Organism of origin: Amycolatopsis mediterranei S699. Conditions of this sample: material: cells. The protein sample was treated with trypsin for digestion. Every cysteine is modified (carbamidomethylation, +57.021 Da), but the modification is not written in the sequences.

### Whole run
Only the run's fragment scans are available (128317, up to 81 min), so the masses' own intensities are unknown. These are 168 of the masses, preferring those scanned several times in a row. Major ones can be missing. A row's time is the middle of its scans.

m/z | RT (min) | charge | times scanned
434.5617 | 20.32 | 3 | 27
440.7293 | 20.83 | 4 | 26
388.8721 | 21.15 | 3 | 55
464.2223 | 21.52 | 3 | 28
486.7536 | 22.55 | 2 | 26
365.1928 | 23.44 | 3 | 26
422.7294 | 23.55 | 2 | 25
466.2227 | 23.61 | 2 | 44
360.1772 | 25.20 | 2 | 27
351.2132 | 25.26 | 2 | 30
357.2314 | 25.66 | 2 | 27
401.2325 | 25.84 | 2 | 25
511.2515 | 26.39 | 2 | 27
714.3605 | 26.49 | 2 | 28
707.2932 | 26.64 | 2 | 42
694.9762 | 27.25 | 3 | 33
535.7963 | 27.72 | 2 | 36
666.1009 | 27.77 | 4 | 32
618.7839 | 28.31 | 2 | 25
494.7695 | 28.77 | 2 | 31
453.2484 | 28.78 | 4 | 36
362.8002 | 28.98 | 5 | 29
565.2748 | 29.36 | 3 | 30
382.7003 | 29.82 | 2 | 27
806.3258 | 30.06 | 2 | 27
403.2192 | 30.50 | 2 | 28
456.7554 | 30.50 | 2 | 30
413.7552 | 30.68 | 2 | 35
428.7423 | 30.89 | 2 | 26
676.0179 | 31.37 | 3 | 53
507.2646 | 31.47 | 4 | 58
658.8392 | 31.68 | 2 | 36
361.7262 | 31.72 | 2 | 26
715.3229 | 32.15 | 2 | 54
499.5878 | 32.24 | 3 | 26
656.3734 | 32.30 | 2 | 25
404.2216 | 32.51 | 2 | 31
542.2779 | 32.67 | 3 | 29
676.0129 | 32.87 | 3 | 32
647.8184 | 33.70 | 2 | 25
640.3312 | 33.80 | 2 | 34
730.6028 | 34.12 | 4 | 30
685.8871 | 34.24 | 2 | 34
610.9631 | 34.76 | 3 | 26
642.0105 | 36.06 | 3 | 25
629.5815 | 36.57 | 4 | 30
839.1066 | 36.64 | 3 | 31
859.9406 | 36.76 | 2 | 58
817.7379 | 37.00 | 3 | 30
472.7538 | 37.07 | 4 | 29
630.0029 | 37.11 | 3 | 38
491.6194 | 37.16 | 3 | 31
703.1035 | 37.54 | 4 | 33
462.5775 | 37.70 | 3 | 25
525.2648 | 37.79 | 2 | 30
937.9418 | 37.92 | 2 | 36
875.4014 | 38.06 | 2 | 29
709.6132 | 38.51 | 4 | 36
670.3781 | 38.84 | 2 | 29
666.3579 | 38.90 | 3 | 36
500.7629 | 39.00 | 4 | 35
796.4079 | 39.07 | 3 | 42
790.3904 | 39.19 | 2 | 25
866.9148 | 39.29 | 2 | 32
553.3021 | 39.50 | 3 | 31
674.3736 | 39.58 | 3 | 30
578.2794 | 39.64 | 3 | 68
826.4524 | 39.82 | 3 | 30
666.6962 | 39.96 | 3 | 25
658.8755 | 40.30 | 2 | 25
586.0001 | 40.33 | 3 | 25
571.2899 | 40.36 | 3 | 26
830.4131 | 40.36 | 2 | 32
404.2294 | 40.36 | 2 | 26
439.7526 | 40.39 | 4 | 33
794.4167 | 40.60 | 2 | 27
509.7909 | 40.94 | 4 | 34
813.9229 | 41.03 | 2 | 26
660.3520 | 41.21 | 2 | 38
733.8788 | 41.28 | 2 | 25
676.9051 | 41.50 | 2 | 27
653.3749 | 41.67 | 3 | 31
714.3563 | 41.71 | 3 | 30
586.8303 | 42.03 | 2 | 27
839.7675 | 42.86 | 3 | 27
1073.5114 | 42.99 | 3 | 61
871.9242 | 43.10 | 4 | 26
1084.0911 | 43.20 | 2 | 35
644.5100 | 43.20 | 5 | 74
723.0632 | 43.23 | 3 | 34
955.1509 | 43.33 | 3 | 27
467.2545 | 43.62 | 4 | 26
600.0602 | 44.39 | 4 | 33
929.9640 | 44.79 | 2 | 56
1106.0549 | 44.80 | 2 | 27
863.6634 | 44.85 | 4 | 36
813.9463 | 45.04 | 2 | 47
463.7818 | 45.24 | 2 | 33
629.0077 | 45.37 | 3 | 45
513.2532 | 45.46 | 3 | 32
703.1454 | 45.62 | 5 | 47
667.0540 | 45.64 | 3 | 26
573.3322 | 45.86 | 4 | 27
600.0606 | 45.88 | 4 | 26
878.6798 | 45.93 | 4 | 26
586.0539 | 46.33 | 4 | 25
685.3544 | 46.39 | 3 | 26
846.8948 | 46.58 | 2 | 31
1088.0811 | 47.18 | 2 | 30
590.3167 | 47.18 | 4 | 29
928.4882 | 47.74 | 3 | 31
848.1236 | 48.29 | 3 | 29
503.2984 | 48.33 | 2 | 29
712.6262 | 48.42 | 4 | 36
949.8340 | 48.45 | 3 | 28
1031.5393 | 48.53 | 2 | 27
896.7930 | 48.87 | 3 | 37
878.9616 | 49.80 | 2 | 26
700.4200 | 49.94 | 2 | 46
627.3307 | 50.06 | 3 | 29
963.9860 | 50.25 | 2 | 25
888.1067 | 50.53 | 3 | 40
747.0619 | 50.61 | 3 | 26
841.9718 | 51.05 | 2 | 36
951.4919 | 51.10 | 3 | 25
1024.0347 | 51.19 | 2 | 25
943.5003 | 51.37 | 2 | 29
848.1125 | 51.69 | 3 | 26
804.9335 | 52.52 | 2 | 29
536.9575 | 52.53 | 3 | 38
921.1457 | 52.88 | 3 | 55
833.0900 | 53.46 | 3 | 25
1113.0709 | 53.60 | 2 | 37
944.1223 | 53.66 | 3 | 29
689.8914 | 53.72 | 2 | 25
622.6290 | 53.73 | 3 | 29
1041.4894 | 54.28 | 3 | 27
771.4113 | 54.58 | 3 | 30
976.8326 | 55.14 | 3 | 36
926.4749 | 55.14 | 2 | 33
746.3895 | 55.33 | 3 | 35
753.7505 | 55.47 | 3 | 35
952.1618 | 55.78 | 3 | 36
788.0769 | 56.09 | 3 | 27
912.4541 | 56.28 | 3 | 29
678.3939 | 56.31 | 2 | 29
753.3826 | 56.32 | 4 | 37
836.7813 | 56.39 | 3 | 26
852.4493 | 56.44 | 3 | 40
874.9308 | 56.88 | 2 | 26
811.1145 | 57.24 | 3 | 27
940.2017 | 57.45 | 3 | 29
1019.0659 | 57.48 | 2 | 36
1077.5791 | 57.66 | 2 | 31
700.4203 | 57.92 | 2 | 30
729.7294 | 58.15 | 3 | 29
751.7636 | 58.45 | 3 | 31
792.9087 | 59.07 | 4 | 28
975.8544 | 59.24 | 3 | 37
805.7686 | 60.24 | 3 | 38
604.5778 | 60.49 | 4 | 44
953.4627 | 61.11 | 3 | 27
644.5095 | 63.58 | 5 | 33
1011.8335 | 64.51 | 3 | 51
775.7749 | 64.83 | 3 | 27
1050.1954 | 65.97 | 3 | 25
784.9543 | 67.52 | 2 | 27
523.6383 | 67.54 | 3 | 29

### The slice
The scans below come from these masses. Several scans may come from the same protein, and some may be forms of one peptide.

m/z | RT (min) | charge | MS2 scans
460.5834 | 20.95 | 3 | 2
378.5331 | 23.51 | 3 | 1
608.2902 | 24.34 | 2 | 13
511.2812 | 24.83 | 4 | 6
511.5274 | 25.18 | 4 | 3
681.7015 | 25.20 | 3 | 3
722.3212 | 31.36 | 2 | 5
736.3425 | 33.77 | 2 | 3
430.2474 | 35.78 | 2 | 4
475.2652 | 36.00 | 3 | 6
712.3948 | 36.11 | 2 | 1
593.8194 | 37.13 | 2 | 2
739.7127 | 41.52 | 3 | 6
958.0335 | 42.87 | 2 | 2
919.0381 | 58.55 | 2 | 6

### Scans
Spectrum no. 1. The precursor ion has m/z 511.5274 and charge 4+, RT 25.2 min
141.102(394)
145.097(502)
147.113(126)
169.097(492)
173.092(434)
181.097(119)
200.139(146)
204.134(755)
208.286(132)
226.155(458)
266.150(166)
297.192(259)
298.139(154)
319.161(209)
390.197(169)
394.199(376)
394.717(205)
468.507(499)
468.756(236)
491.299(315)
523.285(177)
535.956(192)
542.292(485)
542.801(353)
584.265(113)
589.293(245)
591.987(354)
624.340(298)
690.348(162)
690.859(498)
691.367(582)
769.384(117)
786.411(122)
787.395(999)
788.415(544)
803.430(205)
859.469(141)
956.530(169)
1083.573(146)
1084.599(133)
Ranking:
* ATPPAPKPAEPAKPTAQAN(deam)GK	99%
Fragment matches: 147.113 = y1, 204.134 = y2, 319.161 = y3, 390.197 = y4, 589.293 = y6, 690.348 = y7, 787.395 = y8, 394.199 = y8²⁺, 1083.573 = y11, 542.292 = y11²⁺, 690.859 = y14²⁺, 803.430 = y16²⁺, 535.956 = y16³⁺, 591.987 = y18³⁺, 624.340 = y19³⁺, 468.507 = y19⁴⁺, 173.092 = b2, 769.384 = y8-H2O, 145.097 = a2, 141.102 = int. PA-CO, 169.097 = int. PA, 200.139 = int. AK, 226.155 = int. PK, 266.150 = int. PPA, 297.192 = int. APK, 298.139 = int. PAE, 491.299 = int. PPAPK, 523.285 = int. PKPAE, 584.265 = int. PTAQAN(deam), 468.756 = y19⁴⁺ iso1, 691.367 = y14²⁺ iso1

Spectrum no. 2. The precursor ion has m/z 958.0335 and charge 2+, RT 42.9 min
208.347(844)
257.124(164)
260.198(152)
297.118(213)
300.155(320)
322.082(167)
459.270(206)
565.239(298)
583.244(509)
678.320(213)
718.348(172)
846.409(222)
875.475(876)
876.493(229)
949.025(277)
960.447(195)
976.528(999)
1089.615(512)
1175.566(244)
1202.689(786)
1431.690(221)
Ranking:
* QQGANTILITPSSSTGVLK	90%
Fragment matches: 260.198 = y2, 875.475 = y9, 976.528 = y10, 1089.615 = y11, 1202.689 = y12, 257.124 = b2, 297.118 = b3-NH3, 583.244 = b6-NH3, 949.025 = prec-H2O²⁺

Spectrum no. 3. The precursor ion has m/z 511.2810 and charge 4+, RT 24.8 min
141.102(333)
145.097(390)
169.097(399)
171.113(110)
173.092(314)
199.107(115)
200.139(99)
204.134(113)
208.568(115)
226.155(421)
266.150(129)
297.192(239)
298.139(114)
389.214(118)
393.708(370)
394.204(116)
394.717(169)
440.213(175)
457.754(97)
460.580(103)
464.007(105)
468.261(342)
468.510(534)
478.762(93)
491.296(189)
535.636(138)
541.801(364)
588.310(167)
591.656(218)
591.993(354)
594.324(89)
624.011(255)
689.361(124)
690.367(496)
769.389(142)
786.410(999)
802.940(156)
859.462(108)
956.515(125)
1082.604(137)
Compared with scan 1, this peptide measures about 0.99 Da lighter. The peaks in common include scan 1's b2 and y2. Moved by the same mass, divided by the ion's charge: that scan's y4 to 389.214, y6 to 588.310, y7 to 689.361, y8 to 786.410, y8²⁺ to 393.708.
Ranking:
* ATPPAPKPAEPAKPTAQANGK	99%
Fragment matches: 204.134 = y2, 389.214 = y4, 588.310 = y6, 689.361 = y7, 786.410 = y8, 393.708 = y8²⁺, 457.754 = y9²⁺, 1082.604 = y11, 541.801 = y11²⁺, 690.367 = y14²⁺, 460.580 = y14³⁺, 802.940 = y16²⁺, 591.656 = y18³⁺, 624.011 = y19³⁺, 468.261 = y19⁴⁺, 173.092 = b2, 769.389 = y8-NH3, 145.097 = a2, 141.102 = int. PA-CO, 169.097 = int. PA, 171.113 = int. TP-CO, 199.107 = int. TP, 200.139 = int. AK, 226.155 = int. PK, 266.150 = int. PPA, 297.192 = int. APK, 298.139 = int. PAE, 491.296 = int. PPAPK, 594.324 = int. PAEPAK, 468.510 = y19⁴⁺ iso1, 591.993 = y18³⁺ iso1

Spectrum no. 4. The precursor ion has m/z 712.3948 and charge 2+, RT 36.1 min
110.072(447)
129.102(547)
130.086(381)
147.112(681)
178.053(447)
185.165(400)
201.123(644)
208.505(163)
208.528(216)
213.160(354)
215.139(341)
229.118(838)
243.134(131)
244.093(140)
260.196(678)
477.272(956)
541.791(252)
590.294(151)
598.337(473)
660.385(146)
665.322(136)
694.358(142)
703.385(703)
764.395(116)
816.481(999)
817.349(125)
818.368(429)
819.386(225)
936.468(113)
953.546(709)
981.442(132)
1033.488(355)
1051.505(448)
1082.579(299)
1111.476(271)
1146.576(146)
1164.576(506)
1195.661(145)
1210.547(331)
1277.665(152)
Ranking:
* EVLEHGVETGIIK	99%
Fragment matches: 147.112 = y1, 260.196 = y2, 660.385 = y6, 816.481 = y8, 953.546 = y9, 477.272 = y9²⁺, 1082.579 = y10, 541.791 = y10²⁺, 1195.661 = y11, 598.337 = y11²⁺, 229.118 = b2, 665.322 = b6, 764.395 = b7, 1051.505 = b10, 1164.576 = b11, 1277.665 = b12, 129.102 = y1-H2O, 130.086 = y1-NH3, 590.294 = b5-H2O, 1033.488 = b10-H2O, 1146.576 = b11-H2O, 201.123 = a2, 703.385 = prec-H2O²⁺, 185.165 = int. VL-CO, 213.160 = int. VL, 215.139 = int. LE-CO, 243.134 = int. LE, 110.072 = immonium H

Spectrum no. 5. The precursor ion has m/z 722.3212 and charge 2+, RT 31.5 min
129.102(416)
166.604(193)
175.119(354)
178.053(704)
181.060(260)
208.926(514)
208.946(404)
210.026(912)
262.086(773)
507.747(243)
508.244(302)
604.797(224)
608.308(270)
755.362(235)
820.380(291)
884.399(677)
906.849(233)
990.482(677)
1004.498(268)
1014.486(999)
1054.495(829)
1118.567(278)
Ranking:
* NM(ox)QGLEM(ox)SQAFR	99%
Fragment matches: 175.119 = y1, 608.308 = y5, 755.362 = y6, 884.399 = y7, 1054.495 = y9, 262.086 = b2

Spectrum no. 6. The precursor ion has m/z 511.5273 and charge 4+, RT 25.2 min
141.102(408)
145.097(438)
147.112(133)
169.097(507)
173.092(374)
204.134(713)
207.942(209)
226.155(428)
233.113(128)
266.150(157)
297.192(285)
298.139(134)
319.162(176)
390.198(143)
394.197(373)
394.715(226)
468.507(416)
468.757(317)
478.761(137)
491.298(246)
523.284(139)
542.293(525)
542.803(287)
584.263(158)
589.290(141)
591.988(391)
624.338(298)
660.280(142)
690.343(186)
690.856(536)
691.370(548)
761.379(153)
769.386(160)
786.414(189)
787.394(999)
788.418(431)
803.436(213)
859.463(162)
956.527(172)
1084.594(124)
The same precursor as scan 1 and at about the same time. Recurring here: that scan's y8, y8²⁺, y11²⁺, y14²⁺, y16²⁺, y18³⁺, y19³⁺ and y19⁴⁺.
Ranking:
* ATPPAPKPAEPAKPTAQAN(deam)GK	99%
Fragment matches: 147.112 = y1, 204.134 = y2, 319.162 = y3, 390.198 = y4, 589.290 = y6, 690.343 = y7, 787.394 = y8, 394.197 = y8²⁺, 542.293 = y11²⁺, 690.856 = y14²⁺, 803.436 = y16²⁺, 591.988 = y18³⁺, 624.338 = y19³⁺, 468.507 = y19⁴⁺, 173.092 = b2, 769.386 = y8-H2O, 145.097 = a2, 141.102 = int. PA-CO, 169.097 = int. PA, 226.155 = int. PK, 266.150 = int. PPA, 297.192 = int. APK, 298.139 = int. PAE, 491.298 = int. PPAPK, 523.284 = int. PKPAE, 584.263 = int. PTAQAN(deam), 468.757 = y19⁴⁺ iso1

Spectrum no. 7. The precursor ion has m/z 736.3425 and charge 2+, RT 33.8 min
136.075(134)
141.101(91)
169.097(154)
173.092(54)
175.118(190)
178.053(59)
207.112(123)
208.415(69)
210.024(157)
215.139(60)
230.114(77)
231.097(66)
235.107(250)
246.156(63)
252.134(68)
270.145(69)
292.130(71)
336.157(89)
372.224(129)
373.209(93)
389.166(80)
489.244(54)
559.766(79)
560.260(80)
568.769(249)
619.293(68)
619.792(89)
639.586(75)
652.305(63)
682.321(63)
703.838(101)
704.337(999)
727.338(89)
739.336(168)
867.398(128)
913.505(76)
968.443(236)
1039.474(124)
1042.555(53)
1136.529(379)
Ranking:
* YATPATQSYNEAR	99%
Fragment matches: 175.118 = y1, 246.156 = y2, 489.244 = y4, 652.305 = y5, 739.336 = y6, 867.398 = y7, 968.443 = y8, 1039.474 = y9, 1136.529 = y10, 568.769 = y10²⁺, 619.293 = y11²⁺, 235.107 = b2, 336.157 = b3, 559.766 = y10-H2O²⁺, 560.260 = y10-NH3²⁺, 207.112 = a2, 727.338 = prec-H2O²⁺, 141.101 = int. PA-CO, 169.097 = int. PA, 173.092 = int. AT, 230.114 = int. TQ, 252.134 = int. ATP-H2O, 270.145 = int. ATP, 136.075 = immonium Y, 619.792 = y11²⁺ iso1

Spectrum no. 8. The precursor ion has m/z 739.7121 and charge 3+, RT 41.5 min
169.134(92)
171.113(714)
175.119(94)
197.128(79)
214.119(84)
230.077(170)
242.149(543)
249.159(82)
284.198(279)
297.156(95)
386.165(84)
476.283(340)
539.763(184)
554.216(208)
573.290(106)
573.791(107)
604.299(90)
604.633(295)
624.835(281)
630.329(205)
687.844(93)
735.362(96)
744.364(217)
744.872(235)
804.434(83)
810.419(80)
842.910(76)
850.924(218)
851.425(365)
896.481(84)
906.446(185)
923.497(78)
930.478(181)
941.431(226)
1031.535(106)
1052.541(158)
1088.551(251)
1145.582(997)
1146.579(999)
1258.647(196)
Ranking: unidentified

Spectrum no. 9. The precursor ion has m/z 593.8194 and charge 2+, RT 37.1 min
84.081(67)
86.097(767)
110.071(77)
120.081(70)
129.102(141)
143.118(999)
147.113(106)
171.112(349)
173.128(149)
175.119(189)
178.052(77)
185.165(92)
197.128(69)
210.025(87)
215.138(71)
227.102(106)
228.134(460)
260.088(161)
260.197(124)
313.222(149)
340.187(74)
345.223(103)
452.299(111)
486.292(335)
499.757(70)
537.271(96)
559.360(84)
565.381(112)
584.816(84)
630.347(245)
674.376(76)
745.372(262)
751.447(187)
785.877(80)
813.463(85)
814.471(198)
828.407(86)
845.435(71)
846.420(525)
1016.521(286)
Ranking:
* GIGLTDGSPEIK	99%
Fragment matches: 147.113 = y1, 260.197 = y2, 486.292 = y4, 630.347 = y6, 745.372 = y7, 846.420 = y8, 1016.521 = y10, 171.112 = b2, 228.134 = b3, 129.102 = y1-H2O, 828.407 = y8-H2O, 499.757 = y10-H2O²⁺, 143.118 = a2, 584.816 = prec-H2O²⁺, 197.128 = int. LT-H2O, 215.138 = int. LT, 227.102 = int. PE, 260.088 = int. DGS, 340.187 = int. PEI, 84.081 = immonium K-NH3, 86.097 = immonium L/I
Likely also present: RPVVIADADGNDTIAVR (3+, m/z 594.65): 175.119 = y1, 345.223 = y3, 452.299 = b4, 559.360 = y5, 565.381 = b5, 751.447 = b7

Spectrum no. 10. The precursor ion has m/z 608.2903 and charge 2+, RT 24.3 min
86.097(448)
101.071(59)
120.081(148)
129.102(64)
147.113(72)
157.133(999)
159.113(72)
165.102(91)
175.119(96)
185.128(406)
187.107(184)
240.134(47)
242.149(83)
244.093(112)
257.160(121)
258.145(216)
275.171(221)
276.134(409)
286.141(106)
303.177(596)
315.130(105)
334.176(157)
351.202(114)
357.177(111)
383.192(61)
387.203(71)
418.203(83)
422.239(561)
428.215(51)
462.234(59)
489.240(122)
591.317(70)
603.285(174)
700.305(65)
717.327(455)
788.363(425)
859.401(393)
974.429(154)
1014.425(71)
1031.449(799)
Ranking:
* ALGDAANNADQR	99%
Fragment matches: 175.119 = y1, 303.177 = y2, 418.203 = y3, 489.240 = y4, 603.285 = y5, 717.327 = y6, 788.363 = y7, 859.401 = y8, 974.429 = y9, 1031.449 = y10, 185.128 = b2, 242.149 = b3, 357.177 = b4, 428.215 = b5, 700.305 = y6-NH3, 1014.425 = y10-NH3, 157.133 = a2, 244.093 = int. DQ, 286.141 = int. LGD, 315.130 = int. ADQ, 86.097 = immonium L/I, 101.071 = immonium Q

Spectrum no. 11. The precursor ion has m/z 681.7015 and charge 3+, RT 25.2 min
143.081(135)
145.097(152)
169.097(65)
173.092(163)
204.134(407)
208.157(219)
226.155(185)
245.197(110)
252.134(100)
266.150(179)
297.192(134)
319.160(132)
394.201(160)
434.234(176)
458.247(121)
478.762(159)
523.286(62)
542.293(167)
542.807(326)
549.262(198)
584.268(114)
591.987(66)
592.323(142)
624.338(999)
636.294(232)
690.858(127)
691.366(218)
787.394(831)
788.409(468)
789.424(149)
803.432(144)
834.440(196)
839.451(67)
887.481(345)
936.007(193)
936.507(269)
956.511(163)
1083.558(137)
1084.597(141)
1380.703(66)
Same neutral mass as scan 1, in a different charge state and at about the same time. Recurring here: that scan's y3, y8, y8²⁺, y11²⁺, y14²⁺, y16²⁺, y18³⁺ and y19³⁺.
Ranking:
* ATPPAPKPAEPAKPTAQAN(deam)GK	90%
Fragment matches: 204.134 = y2, 319.160 = y3, 787.394 = y8, 394.201 = y8²⁺, 458.247 = y9²⁺, 542.293 = y11²⁺, 1380.703 = y14, 690.858 = y14²⁺, 803.432 = y16²⁺, 887.481 = y18²⁺, 591.987 = y18³⁺, 936.007 = y19²⁺, 624.338 = y19³⁺, 173.092 = b2, 252.134 = b3-H2O, 145.097 = a2, 266.150 = int. PPA, 297.192 = int. APK, 523.286 = int. PKPAE, 584.268 = int. PTAQAN(deam), 936.507 = y19²⁺ iso1

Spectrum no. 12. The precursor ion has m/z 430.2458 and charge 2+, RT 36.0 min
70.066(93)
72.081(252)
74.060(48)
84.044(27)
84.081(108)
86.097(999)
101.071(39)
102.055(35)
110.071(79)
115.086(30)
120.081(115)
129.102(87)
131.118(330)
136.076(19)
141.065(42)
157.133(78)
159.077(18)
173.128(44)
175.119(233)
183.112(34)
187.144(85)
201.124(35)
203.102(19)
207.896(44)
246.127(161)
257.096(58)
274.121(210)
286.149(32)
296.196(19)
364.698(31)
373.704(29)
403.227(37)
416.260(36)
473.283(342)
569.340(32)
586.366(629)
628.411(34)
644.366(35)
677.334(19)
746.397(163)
Ranking:
* LCLGLQR	99%
Fragment matches: 175.119 = y1, 416.260 = y3, 473.283 = y4, 586.366 = y5, 746.397 = y6, 373.704 = y6²⁺, 274.121 = b2, 286.149 = y2-NH3, 569.340 = y5-NH3, 246.127 = a2, 84.044 = immonium Q-NH3, 86.097 = immonium L/I, 101.071 = immonium Q

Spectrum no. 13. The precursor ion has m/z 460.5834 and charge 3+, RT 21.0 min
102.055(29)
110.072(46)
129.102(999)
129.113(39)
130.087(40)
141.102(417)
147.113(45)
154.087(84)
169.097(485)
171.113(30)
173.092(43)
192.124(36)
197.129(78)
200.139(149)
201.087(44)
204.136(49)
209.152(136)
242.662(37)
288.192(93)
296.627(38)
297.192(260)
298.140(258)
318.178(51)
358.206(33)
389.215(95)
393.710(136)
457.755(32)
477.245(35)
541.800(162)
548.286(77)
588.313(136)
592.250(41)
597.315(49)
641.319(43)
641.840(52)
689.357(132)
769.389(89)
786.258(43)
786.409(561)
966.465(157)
Against scan 3, this peptide measures about 662.37 Da lighter. Shared peaks include that scan's y2, y4, y6, y7, y8, y8²⁺, y9²⁺ and y11²⁺.
Ranking:
* PAEPAKPTAQANGK	99%
Fragment matches: 147.113 = y1, 204.136 = y2, 318.178 = y3, 389.215 = y4, 588.313 = y6, 689.357 = y7, 786.409 = y8, 393.710 = y8²⁺, 457.755 = y9²⁺, 541.800 = y11²⁺, 641.840 = y13²⁺, 169.097 = b2, 298.140 = b3, 129.102 = y1-H2O, 130.087 = y1-NH3, 769.389 = y8-NH3, 597.315 = y12-H2O²⁺, 141.102 = a2, 173.092 = int. TA, 200.139 = int. AK, 201.087 = int. AE, 297.192 = int. PAK, 102.055 = immonium E

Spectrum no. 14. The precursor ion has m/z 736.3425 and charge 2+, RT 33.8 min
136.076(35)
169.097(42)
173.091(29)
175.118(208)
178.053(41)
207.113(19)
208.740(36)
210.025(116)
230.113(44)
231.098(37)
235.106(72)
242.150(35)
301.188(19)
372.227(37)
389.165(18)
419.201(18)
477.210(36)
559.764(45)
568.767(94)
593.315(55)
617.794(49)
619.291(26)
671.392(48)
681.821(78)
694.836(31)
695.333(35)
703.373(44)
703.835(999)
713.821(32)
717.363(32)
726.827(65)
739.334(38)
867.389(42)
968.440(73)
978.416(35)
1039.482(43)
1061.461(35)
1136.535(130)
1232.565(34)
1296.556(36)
The same precursor as scan 7 and at about the same time. Shared peaks include that scan's y1, y6, y7, y8, y9, y10, y10²⁺ and y11²⁺.
Ranking:
* YATPATQSYNEAR	99%
Fragment matches: 175.118 = y1, 739.334 = y6, 867.389 = y7, 968.440 = y8, 1039.482 = y9, 1136.535 = y10, 568.767 = y10²⁺, 619.291 = y11²⁺, 235.106 = b2, 559.764 = y10-H2O²⁺, 207.113 = a2, 136.076 = immonium Y

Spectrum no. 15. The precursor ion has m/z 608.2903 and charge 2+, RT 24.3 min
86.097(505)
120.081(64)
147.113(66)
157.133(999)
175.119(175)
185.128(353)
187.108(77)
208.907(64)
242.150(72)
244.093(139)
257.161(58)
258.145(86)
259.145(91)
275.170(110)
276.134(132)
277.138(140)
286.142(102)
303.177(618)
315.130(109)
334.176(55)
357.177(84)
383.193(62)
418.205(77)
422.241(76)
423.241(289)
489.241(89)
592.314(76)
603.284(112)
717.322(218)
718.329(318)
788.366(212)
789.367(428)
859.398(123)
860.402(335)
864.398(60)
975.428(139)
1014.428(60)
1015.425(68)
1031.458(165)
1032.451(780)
The same precursor as scan 10 and at about the same time. Shared peaks include that scan's y2, y3, y4, y5, y6, y7, y8 and y10.
Ranking:
* ALGDAANNADQR	99%
Fragment matches: 175.119 = y1, 303.177 = y2, 418.205 = y3, 489.241 = y4, 603.284 = y5, 717.322 = y6, 788.366 = y7, 859.398 = y8, 1031.458 = y10, 185.128 = b2, 242.150 = b3, 357.177 = b4, 1014.428 = y10-NH3, 157.133 = a2, 244.093 = int. DQ, 286.142 = int. LGD, 315.130 = int. ADQ, 86.097 = immonium L/I, 1015.425 = y10-NH3 iso1

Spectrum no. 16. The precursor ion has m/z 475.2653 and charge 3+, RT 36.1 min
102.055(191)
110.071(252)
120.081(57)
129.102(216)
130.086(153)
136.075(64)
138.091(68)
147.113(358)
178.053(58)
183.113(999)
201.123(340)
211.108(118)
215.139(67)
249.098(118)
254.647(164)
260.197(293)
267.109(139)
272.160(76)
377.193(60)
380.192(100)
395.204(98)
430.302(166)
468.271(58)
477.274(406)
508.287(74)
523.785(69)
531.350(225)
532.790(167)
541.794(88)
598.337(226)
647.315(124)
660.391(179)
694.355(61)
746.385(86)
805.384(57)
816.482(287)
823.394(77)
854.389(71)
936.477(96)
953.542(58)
The same neutral mass as scan 4, in a different charge state and at about the same time. The peaks in common include that scan's y1, y2, y6, y8, y9, y9²⁺, y10²⁺ and y11²⁺.
Ranking:
* EVLEHGVETGIIK	99%
Fragment matches: 147.113 = y1, 260.197 = y2, 430.302 = y4, 531.350 = y5, 660.391 = y6, 816.482 = y8, 953.542 = y9, 477.274 = y9²⁺, 541.794 = y10²⁺, 598.337 = y11²⁺, 129.102 = y1-H2O, 130.086 = y1-NH3, 468.271 = y9-H2O²⁺, 532.790 = y10-H2O²⁺, 211.108 = b2-H2O, 647.315 = b6-H2O, 746.385 = b7-H2O, 102.055 = a1, 201.123 = a2, 249.098 = int. EH-H2O, 267.109 = int. EH, 272.160 = int. TGI, 380.192 = int. LEH, 110.071 = immonium H

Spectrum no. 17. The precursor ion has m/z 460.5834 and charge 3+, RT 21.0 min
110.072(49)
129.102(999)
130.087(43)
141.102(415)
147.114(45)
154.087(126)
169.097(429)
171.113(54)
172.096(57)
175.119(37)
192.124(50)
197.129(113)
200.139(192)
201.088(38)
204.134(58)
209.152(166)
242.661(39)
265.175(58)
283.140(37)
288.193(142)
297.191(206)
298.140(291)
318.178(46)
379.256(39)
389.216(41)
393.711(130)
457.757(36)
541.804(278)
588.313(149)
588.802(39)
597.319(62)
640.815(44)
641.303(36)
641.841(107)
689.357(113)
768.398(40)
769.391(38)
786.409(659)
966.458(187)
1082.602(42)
Same precursor as scan 13 and at about the same time. Shared peaks include that scan's y4, y6, y7, y8, y8²⁺, y9²⁺, y11²⁺ and y13²⁺.
Ranking:
* PAEPAKPTAQANGK	99%
Fragment matches: 147.114 = y1, 204.134 = y2, 318.178 = y3, 389.216 = y4, 588.313 = y6, 689.357 = y7, 786.409 = y8, 393.711 = y8²⁺, 457.757 = y9²⁺, 1082.602 = y11, 541.804 = y11²⁺, 641.841 = y13²⁺, 169.097 = b2, 298.140 = b3, 588.802 = b12²⁺, 129.102 = y1-H2O, 130.087 = y1-NH3, 768.398 = y8-H2O, 769.391 = y8-NH3, 597.319 = y12-H2O²⁺, 141.102 = a2, 200.139 = int. AK, 201.088 = int. AE, 297.191 = int. PAK

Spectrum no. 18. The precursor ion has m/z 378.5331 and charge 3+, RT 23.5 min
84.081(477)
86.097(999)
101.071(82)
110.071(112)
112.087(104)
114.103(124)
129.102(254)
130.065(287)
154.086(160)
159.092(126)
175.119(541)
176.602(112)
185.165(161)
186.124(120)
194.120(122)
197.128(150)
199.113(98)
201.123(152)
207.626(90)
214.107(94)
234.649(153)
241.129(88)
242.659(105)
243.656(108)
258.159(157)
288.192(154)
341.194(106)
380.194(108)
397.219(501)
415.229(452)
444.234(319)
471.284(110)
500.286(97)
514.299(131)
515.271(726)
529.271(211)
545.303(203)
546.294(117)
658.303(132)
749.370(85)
Ranking: no peptide assigned

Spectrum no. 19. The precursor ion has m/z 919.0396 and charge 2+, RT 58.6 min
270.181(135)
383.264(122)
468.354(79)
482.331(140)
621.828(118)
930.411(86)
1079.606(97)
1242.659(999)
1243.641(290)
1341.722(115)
Ranking:
* IGVLLVPPVAYYLTYR	90%
Fragment matches: 1242.659 = y10, 621.828 = y10²⁺, 1341.722 = y11, 270.181 = b3, 383.264 = b4

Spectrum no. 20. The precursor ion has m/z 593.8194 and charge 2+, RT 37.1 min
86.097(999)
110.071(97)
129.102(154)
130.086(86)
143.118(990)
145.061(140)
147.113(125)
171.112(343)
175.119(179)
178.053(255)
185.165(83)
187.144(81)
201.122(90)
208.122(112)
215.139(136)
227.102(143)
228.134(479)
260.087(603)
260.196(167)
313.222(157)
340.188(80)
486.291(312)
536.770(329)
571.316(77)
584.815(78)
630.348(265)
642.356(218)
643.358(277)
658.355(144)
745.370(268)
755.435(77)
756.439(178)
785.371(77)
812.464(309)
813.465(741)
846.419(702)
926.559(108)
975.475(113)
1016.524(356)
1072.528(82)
The same precursor as scan 9 and at about the same time. Recurring here: that scan's b3, y1, y2, y4, y6, y7, y8 and y10.
Ranking:
* GIGLTDGSPEIK	99%
Fragment matches: 147.113 = y1, 260.196 = y2, 486.291 = y4, 630.348 = y6, 745.370 = y7, 846.419 = y8, 1016.524 = y10, 171.112 = b2, 228.134 = b3, 129.102 = y1-H2O, 130.086 = y1-NH3, 143.118 = a2, 584.815 = prec-H2O²⁺, 145.061 = int. GS, 187.144 = int. LT-CO, 215.139 = int. LT, 227.102 = int. PE, 260.087 = int. DGS, 340.188 = int. PEI, 86.097 = immonium L/I

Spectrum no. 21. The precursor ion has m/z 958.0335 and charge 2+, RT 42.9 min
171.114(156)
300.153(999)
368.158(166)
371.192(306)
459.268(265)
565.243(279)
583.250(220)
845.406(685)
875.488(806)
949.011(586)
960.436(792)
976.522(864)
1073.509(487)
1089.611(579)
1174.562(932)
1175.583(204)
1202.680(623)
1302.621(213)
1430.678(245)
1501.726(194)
The same precursor as scan 2 and at about the same time. Recurring here: scan 2's y9, y10, y11 and y12.
Ranking:
* QQGANTILITPSSSTGVLK	60%
Fragment matches: 875.488 = y9, 976.522 = y10, 1089.611 = y11, 1202.680 = y12, 368.158 = b4-NH3, 583.250 = b6-NH3, 949.011 = prec-H2O²⁺
Likely also present: IGELAQQTLDGAEEGVQR (2+, m/z 957.48): 171.114 = b2, 300.153 = b3, 459.268 = y4, 845.406 = y8, 960.436 = y9, 1174.562 = y11, 1302.621 = y12, 1430.678 = y13, 1501.726 = y14

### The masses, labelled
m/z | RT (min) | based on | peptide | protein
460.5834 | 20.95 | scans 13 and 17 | PAEPAKPTAQANGK | Uncharacterized protein (A0A9R0U4E8)
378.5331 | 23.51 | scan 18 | unassigned | -
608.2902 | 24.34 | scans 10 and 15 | ALGDAANNADQR | Cytochrome bc1 complex cytochrome b subunit (A0A9R0U7I0)
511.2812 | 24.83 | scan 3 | ATPPAPKPAEPAKPTAQANGK | Uncharacterized protein (A0A9R0U4E8)
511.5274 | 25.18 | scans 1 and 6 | ATPPAPKPAEPAKPTAQAN(deam)GK | Uncharacterized protein (A0A9R0U4E8)
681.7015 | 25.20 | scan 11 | ATPPAPKPAEPAKPTAQAN(deam)GK | Uncharacterized protein (A0A9R0U4E8)
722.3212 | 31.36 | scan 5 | NM(ox)QGLEM(ox)SQAFR | Cytochrome bc1 complex cytochrome b subunit (A0A9R0U7I0)
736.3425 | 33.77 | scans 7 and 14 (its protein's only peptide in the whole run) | YATPATQSYNEAR | Transglutaminase/protease (A0A9R0P7Z2) (rests on one peptide)
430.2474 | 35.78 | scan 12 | LCLGLQR | Cytochrome bc1 complex cytochrome b subunit (A0A9R0U7I0)
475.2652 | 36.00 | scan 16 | EVLEHGVETGIIK | Cytochrome bc1 complex cytochrome b subunit (A0A9R0U7I0)
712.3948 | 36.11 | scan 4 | EVLEHGVETGIIK | Cytochrome bc1 complex cytochrome b subunit (A0A9R0U7I0)
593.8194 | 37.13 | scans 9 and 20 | GIGLTDGSPEIK | Sugar ABC transporter periplasmic protein (A0A9R0P7U8)
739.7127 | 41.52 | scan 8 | unassigned | -
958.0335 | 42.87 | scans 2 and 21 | QQGANTILITPSSSTGVLK | Sugar ABC transporter periplasmic protein (A0A9R0P7U8)
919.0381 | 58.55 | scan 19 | IGVLLVPPVAYYLTYR | Cytochrome bc1 complex cytochrome b subunit (A0A9R0U7I0)

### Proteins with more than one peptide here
- Scans 1, 3, 6, 11, 13 and 17: 2 peptides of Uncharacterized protein (RAM_00170, A0A9R0U4E8). These scans cover residues 147-167 of its 178 residues.
- Scans 2, 9 and 20: 2 peptides of Sugar ABC transporter periplasmic protein (RAM_46870, A0A9R0P7U8). These scans cover residues 94-112 and 189-200 of its 338 residues. Scan 21 may belong here too.
- Scans 4, 5, 10, 12, 15, 16 and 19: 5 peptides of Cytochrome bc1 complex cytochrome b subunit (RAM_11220, A0A9R0U7I0). These scans cover residues 17-28, 88-99, 423-445 and 449-461 of its 560 residues.